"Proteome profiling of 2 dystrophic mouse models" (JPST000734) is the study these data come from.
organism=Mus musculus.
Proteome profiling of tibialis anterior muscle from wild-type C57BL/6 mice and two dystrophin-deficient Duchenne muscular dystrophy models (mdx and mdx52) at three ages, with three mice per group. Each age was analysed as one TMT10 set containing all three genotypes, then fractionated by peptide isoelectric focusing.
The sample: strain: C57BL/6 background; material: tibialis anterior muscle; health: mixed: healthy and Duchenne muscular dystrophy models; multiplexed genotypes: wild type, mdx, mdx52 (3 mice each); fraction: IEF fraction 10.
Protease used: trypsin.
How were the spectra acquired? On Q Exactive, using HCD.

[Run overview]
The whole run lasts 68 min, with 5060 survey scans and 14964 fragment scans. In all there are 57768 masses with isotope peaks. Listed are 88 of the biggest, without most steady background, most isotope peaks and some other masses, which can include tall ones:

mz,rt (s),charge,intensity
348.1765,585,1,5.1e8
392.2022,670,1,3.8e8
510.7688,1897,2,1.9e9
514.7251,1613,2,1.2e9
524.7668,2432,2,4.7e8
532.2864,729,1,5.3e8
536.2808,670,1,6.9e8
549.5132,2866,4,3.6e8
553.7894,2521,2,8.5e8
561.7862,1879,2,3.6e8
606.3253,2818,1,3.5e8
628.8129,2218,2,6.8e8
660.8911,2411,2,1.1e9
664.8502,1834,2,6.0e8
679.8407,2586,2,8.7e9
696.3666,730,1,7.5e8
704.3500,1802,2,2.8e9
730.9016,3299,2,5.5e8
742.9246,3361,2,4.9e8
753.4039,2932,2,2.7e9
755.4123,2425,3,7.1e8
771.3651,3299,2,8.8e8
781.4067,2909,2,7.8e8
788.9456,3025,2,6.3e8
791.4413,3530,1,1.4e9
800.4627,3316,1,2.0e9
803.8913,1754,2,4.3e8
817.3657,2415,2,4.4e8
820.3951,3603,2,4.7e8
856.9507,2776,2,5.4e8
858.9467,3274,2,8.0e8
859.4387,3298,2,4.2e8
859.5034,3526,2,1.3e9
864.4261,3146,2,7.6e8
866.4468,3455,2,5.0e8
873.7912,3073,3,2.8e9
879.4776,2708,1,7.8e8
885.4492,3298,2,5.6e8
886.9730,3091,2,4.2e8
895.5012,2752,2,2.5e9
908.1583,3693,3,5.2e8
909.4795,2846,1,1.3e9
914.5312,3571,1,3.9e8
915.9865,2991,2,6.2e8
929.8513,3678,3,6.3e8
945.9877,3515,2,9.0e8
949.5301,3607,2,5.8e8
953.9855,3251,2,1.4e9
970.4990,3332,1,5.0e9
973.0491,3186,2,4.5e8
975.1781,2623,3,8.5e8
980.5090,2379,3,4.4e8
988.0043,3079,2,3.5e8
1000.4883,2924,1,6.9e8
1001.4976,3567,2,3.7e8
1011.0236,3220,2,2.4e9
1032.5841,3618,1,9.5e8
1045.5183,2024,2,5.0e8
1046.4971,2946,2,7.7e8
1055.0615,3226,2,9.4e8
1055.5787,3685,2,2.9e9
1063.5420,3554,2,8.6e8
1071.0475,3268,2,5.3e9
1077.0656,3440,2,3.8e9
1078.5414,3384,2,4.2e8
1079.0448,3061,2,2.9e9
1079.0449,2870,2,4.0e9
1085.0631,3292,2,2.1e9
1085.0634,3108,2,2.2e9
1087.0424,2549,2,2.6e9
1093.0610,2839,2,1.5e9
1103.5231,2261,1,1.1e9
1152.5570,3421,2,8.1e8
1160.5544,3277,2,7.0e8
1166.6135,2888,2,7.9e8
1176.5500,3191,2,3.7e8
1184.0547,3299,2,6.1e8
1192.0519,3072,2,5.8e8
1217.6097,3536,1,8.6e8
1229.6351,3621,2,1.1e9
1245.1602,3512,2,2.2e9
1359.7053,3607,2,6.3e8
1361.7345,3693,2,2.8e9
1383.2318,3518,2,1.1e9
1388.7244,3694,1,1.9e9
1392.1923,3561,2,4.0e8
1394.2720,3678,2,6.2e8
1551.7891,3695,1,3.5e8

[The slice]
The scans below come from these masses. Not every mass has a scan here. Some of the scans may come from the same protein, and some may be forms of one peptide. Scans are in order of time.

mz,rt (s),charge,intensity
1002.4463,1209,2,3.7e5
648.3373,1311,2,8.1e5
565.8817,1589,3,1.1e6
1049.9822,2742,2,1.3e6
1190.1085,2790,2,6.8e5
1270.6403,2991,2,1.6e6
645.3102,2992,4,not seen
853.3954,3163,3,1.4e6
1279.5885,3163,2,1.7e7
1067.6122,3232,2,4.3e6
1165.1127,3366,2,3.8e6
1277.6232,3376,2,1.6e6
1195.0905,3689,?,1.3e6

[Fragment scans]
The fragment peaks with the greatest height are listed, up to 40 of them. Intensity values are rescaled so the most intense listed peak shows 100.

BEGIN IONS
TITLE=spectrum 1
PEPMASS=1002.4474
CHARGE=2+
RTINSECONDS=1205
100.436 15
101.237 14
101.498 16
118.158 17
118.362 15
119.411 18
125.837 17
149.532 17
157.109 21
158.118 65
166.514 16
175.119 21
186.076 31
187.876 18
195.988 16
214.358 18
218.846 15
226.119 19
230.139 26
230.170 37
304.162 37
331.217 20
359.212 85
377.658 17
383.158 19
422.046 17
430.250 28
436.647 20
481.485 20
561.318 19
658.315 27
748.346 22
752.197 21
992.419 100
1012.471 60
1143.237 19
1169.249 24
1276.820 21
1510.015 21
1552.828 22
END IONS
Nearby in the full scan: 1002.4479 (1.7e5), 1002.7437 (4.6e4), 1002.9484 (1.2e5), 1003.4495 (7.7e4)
Assigned peaks:
175.119: y1 +R
304.162: y2 +E
658.315: y6
1012.471: y9 +PQE
359.212: b1 +[+229.1629]-E
430.250: b2 +A
992.419: b7
157.109: y1-H2O
331.217: a1
226.119: int(GAP)
230.170: tag ion
Match: [+229.1629]-EAC[+57.0215]GESEPQEGAPEER (90%)
Source protein: Protein DOP1B (Dop1b, Q3UHQ6)

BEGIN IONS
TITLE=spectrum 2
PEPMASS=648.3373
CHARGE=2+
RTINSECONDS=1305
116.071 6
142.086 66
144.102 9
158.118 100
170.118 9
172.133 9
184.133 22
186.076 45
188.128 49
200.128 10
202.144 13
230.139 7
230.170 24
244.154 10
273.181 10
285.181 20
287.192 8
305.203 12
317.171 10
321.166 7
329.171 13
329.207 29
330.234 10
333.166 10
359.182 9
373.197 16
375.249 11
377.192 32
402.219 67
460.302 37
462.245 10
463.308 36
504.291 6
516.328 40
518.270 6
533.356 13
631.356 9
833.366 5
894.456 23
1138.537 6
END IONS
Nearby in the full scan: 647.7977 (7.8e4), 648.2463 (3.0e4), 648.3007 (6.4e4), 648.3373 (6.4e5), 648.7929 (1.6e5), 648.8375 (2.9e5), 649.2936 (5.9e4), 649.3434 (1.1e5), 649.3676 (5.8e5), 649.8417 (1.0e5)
Assigned peaks:
463.308: y2 +SK[+229.1629]
894.456: y6
287.192: b1 +[+229.1629]-G
402.219: b2 +N[+0.9840]
833.366: b6
230.170: tag ion
Match: [+229.1629]-GN[+0.9840]VC[+57.0215]GDSK[+229.1629] (30%)
Source protein: Elongation factor 1-alpha 2 (Eef1a2, P62631), if the peptide is right

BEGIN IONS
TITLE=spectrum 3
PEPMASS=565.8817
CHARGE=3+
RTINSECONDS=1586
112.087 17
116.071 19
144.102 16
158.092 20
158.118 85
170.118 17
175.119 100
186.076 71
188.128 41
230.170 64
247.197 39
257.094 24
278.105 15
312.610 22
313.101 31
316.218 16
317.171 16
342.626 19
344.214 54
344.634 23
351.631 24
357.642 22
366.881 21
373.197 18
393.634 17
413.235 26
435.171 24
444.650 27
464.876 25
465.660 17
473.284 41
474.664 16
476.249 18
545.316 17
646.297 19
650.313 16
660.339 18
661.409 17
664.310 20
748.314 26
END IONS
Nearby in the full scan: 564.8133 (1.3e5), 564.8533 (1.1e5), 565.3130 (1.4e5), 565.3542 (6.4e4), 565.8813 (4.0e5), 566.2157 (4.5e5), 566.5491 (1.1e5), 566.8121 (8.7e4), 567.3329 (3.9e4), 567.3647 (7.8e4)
Assigned peaks:
175.119: y1 +R
351.631: y5^2+
474.664: y7^2+ +MD
344.214: b1 +[+229.1629]-N
748.314: b4 +C[+57.0215]ED
158.092: y1-NH3
342.626: y5-H2O^2+
465.660: y7-H2O^2+
316.218: a1
476.249: a2
112.087: R-NH3 immonium
230.170: tag ion
Match: [+229.1629]-NC[+57.0215]EDMDEC[+57.0215]SIR with a calcium ion in place of two protons (+37.947 Da); the site is not settled (25%)
Source protein: Fibrillin-1 (Fbn1, Q61554), if the peptide is right

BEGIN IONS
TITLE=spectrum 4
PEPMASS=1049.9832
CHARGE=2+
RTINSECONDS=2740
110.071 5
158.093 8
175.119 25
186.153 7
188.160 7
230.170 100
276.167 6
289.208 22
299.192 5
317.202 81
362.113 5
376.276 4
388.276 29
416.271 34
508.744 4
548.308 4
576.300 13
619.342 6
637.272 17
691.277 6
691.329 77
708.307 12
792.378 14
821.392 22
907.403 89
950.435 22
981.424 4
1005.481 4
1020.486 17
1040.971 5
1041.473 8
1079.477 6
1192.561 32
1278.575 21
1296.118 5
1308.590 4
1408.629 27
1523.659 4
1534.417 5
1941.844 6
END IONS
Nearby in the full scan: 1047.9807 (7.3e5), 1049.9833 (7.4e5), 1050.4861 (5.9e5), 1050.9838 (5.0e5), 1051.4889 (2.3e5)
Assigned peaks:
175.119: y1 +R
276.167: y2 +T
637.272: y5 +SNC[+57.0215]
708.307: y6 +A
821.392: y7 +L
950.435: y8 +E
1079.477: y9 +E
1192.561: y10 +I
1408.629: y12 +TD
1523.659: y13 +D
317.202: b1 +[+229.1629]-S
416.271: b2 +V
576.300: b3 +C[+57.0215]
691.329: b4 +D
792.378: b5 +T
907.403: b6 +D
1020.486: b7 +I
1278.575: b9 +EE
158.093: y1-NH3
691.277: y6-NH3
289.208: a1
388.276: a2
548.308: a3
1040.971: prec-H2O^2+
1041.473: prec-NH3^2+
362.113: int(SNC[+57.0215])
230.170: tag ion
Match: [+229.1629]-SVC[+57.0215]DTDIEELASNC[+57.0215]TR (99%)
Source protein: F-box/LRR-repeat protein 4 (Fbxl4, Q8BH70)

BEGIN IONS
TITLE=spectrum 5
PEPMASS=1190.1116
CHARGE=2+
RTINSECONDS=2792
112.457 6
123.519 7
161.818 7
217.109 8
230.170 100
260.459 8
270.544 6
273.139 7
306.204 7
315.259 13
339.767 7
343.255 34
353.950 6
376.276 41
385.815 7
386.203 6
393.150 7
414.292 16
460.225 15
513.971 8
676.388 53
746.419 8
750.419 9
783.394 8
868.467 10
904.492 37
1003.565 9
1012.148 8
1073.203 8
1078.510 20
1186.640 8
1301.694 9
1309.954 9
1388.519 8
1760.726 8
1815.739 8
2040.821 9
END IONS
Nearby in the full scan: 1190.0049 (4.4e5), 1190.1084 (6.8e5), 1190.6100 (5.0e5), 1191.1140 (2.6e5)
Assigned peaks:
376.276: y1 +K[+229.1629]
750.419: y5
904.492: y7 +PG
1003.565: y8 +V
1301.694: y11 +PSN
343.255: b1 +[+229.1629]-I
414.292: b2 +A
676.388: b4 +FD
315.259: a1
230.170: tag ion
Match: [+229.1629]-IAFDAESDPSNVPGSGTEK[+229.1629] (90%)
Source protein: Engulfment and cell motility protein 2 (Elmo2, Q8BHL5)

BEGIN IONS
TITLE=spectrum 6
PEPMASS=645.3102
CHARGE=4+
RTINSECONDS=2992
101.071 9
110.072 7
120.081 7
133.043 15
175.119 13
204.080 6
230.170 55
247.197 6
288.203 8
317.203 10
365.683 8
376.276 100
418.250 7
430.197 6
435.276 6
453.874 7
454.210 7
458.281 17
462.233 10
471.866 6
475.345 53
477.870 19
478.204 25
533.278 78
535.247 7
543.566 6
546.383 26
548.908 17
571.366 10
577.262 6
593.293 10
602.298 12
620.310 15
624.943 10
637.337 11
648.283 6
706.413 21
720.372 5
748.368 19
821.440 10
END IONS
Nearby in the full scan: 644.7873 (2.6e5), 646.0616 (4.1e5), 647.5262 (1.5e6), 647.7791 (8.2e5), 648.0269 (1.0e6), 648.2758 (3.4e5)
Assigned peaks:
376.276: y1 +K[+229.1629]
475.345: y2 +V
546.383: y3 +A
706.413: y4 +C[+57.0215]
430.197: y5^2+ +D[+37.9469]
593.293: y8^2+ +VNI
317.203: b1 +[+229.1629]-S
418.250: b2 +T
533.278: b3 +D
620.310: b4 +S
748.368: b5 +Q
535.247: y7-NH3^2+
602.298: b4-H2O
720.372: a5
101.071: Q immonium
133.043: C(cam) immonium
230.170: tag ion
Match: [+229.1629]-STDSQC[+57.0215]GTVIDVNIDC[+57.0215]AVK[+229.1629], carrying a calcium ion in place of two protons (+37.947 Da) at an undetermined site (90%)
Source protein: (E3-independent) E2 ubiquitin-conjugating enzyme UBE2O (Ube2o, Q6ZPJ3)

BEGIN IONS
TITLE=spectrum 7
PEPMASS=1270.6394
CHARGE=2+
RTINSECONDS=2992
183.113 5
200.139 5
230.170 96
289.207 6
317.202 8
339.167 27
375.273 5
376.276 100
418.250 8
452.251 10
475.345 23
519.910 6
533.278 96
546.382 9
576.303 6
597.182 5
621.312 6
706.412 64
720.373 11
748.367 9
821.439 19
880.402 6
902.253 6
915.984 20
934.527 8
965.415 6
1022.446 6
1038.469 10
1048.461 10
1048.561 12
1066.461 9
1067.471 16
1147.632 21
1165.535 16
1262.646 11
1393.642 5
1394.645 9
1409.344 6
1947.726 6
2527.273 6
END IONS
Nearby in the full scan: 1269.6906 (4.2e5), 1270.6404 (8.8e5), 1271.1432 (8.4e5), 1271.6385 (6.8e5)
Compared with scan 6, the neutral mass is about 37.95 Da lighter. Shared peaks include that scan's b1, b2, b3, b5, y1, y2, y3 and y4.
Assigned peaks:
376.276: y1 +K[+229.1629]
475.345: y2 +V
546.382: y3 +A
706.412: y4 +C[+57.0215]
821.439: y5 +D
934.527: y6 +I
1048.561: y7 +N
1147.632: y8 +V
317.202: b1 +[+229.1629]-S
418.250: b2 +T
533.278: b3 +D
748.367: b5 +SQ
965.415: b7 +C[+57.0215]G
1066.461: b8 +T
1165.535: b9 +V
1393.642: b11 +ID
1048.461: b8-H2O
289.207: a1
720.373: a5
1038.469: a8
230.170: tag ion
1394.645: b11 13C
Match: [+229.1629]-STDSQC[+57.0215]GTVIDVNIDC[+57.0215]AVK[+229.1629] (99%)
Source protein: (E3-independent) E2 ubiquitin-conjugating enzyme UBE2O (Ube2o, Q6ZPJ3)

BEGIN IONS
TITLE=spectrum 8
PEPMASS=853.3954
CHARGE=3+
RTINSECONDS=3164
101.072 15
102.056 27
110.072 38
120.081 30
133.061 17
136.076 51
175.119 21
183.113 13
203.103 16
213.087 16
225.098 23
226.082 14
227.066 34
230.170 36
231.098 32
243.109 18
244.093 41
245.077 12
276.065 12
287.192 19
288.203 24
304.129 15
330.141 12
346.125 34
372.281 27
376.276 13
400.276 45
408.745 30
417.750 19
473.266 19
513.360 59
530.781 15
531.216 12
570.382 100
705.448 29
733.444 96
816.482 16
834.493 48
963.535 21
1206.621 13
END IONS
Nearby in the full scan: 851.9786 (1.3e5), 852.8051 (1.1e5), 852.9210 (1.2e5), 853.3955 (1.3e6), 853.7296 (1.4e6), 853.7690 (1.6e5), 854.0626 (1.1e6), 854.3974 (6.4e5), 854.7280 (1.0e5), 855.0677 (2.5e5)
Assigned peaks:
243.109: y2 +HS
330.141: y3 +S
531.216: y5 +SN
287.192: b1 +[+229.1629]-G
400.276: b2 +I
513.360: b3 +L
570.382: b4 +G
733.444: b5 +Y
834.493: b6 +T
963.535: b7 +E
1206.621: b9 +DQ
225.098: y2-H2O
816.482: b6-H2O
372.281: a2
705.448: a5
203.103: int(TE-CO)
213.087: int(TE-H2O)
227.066: int(ED-H2O)
231.098: int(TE)
244.093: int(DQ)
245.077: int(ED)
276.065: int(C[+57.0215]D)
346.125: int(TED)
101.072: Q immonium
102.056: E immonium
110.072: H immonium
120.081: F immonium
136.076: Y immonium
230.170: tag ion
Match: [+229.1629]-GILGYTEDQVVSC[+57.0215]DFNSNSHS (99%)
Source protein: Glyceraldehyde-3-phosphate dehydrogenase (Gapdh, P16858)

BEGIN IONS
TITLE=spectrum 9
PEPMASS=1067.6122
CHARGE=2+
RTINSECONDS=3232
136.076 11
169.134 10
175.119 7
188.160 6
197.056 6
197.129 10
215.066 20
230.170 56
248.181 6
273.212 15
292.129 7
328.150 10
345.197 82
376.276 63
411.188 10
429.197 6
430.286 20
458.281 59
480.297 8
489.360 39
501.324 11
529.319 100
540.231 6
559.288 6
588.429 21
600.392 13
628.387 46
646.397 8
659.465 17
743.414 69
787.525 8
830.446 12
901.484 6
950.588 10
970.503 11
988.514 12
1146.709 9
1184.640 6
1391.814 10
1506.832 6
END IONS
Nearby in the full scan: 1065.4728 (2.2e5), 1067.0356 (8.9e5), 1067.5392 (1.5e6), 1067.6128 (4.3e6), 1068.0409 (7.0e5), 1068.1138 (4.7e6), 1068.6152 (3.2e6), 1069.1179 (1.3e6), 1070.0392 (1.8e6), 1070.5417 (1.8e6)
Assigned peaks:
376.276: y1 +K[+229.1629]
489.360: y2 +I
588.429: y3 +V
659.465: y4 +A
787.525: y5 +Q
950.588: y6 +Y
1146.709: y8 +PV
1391.814: y11 +SAS
1506.832: y12 +D
345.197: b1 +[+229.1629]-D
458.281: b2 +L
529.319: b3 +A
628.387: b4 +V
743.414: b5 +D
830.446: b6 +S
901.484: b7 +A
988.514: b8 +S
1184.640: b10 +PV
970.503: b8-H2O
430.286: a2
501.324: a3
600.392: a4
169.134: int(PV-CO)
197.129: int(PV)
292.129: int(YQ)
559.288: int(PVYQA)
136.076: Y immonium
230.170: tag ion
Match: [+229.1629]-DLAVDSASPVYQAVIK[+229.1629] (99%)
Source protein: LIM domain-binding protein 3 (Ldb3, Q9JKS4)

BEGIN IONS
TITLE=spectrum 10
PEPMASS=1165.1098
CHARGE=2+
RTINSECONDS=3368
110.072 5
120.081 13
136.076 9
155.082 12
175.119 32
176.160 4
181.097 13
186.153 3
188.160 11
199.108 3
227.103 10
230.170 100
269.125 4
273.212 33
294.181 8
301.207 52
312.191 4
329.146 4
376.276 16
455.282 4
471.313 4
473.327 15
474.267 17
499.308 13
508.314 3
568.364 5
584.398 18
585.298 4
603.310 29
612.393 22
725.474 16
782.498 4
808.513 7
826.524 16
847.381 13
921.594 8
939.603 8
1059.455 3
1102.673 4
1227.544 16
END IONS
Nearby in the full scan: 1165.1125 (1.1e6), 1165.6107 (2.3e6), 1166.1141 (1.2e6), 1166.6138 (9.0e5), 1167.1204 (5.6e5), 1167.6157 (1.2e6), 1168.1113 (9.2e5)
Assigned peaks:
175.119: y1 +R
474.267: y4 +AVE
603.310: y5 +E
847.381: y7 +ED
1059.455: y9 +PD
1227.544: y11 +PA
301.207: b1 +[+229.1629]-A
499.308: b3 +PT
612.393: b4 +L
725.474: b5 +L
826.524: b6 +T
939.603: b7 +L
1102.673: b8 +Y
585.298: y5-H2O
808.513: b6-H2O
921.594: b7-H2O
273.212: a1
471.313: a3
584.398: a4
181.097: int(PT-H2O)
199.108: int(PT)
294.181: int(PTL-H2O)
312.191: int(PTL)
136.076: Y immonium
230.170: tag ion
Match: [+229.1629]-APTLLTLYPAPDEDEAVER (99%)
Source protein: Dedicator of cytokinesis protein 6 (Dock6, Q8VDR9)

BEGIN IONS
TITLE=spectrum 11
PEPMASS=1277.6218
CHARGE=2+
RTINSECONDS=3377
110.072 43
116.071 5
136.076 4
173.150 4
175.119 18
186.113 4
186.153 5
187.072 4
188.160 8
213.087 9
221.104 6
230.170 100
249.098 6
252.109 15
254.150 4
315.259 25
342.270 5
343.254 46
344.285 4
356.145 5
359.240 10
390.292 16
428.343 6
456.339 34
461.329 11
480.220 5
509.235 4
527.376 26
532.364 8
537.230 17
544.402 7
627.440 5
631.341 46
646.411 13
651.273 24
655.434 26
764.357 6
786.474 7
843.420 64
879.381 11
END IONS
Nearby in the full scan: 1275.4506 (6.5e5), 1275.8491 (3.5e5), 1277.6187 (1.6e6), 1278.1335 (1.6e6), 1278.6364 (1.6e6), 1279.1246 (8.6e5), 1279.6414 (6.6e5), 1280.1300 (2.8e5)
Assigned peaks:
175.119: y1 +R
359.240: y3 +AL
631.341: y5 +E[+14.0157]E
843.420: y7 +PD
343.254: b1 +[+229.1629]-I
456.339: b2 +L
527.376: b3 +A
655.434: b4 +Q
786.474: b5 +M
315.259: a1
428.343: a2
627.440: a4
213.087: int(DP)
356.145: int(PDE[+14.0157])
136.076: Y immonium
230.170: tag ion
Match: [+229.1629]-ILAQMTGTEYMQDPDE[+14.0157]EALR (20%); else [+229.1629]-ILAQMTGTEYMQDPDEE[+14.0157]ALR (20%)
The fragments leave the site open.
Source protein: LIM domain-binding protein 3 (Ldb3, Q9JKS4), if the peptide is right

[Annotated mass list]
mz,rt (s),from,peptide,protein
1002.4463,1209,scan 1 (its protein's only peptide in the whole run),[+229.1629]-EAC[+57.0215]GESEPQEGAPEER,Dop1b (rests on one peptide)
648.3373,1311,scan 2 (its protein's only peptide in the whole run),[+229.1629]-GN[+0.9840]VC[+57.0215]GDSK[+229.1629] (only a guess),"Eef1a2, if the peptide is right (rests on one peptide)"
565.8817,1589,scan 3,[+229.1629]-NC[+57.0215]EDMDEC[+57.0215]SIR + a calcium ion in place of two protons (+37.947 Da) (site open) (only a guess),"Fbn1, if the peptide is right"
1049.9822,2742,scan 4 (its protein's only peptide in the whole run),[+229.1629]-SVC[+57.0215]DTDIEELASNC[+57.0215]TR,Fbxl4 (rests on one peptide)
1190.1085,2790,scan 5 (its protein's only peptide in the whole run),[+229.1629]-IAFDAESDPSNVPGSGTEK[+229.1629],Elmo2 (rests on one peptide)
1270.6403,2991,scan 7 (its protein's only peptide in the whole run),[+229.1629]-STDSQC[+57.0215]GTVIDVNIDC[+57.0215]AVK[+229.1629],Ube2o (rests on one peptide)
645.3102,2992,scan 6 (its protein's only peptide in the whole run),"[+229.1629]-STDSQC[+57.0215]GTVIDVNIDC[+57.0215]AVK[+229.1629] plus a calcium ion in place of two protons (+37.947 Da), site not determined",Ube2o (rests on one peptide)
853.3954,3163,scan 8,[+229.1629]-GILGYTEDQVVSC[+57.0215]DFNSNSHS,Gapdh
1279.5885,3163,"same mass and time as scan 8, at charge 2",[+229.1629]-GILGYTEDQVVSC[+57.0215]DFNSNSHS,Gapdh
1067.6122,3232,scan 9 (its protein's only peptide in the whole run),[+229.1629]-DLAVDSASPVYQAVIK[+229.1629],Ldb3 (rests on one peptide)
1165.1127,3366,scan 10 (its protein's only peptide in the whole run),[+229.1629]-APTLLTLYPAPDEDEAVER,Dock6 (rests on one peptide)
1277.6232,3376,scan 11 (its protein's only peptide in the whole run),[+229.1629]-ILAQMTGTEYMQDPDE[+14.0157]EALR (only a guess),"Ldb3, if the peptide is right (rests on one peptide)"
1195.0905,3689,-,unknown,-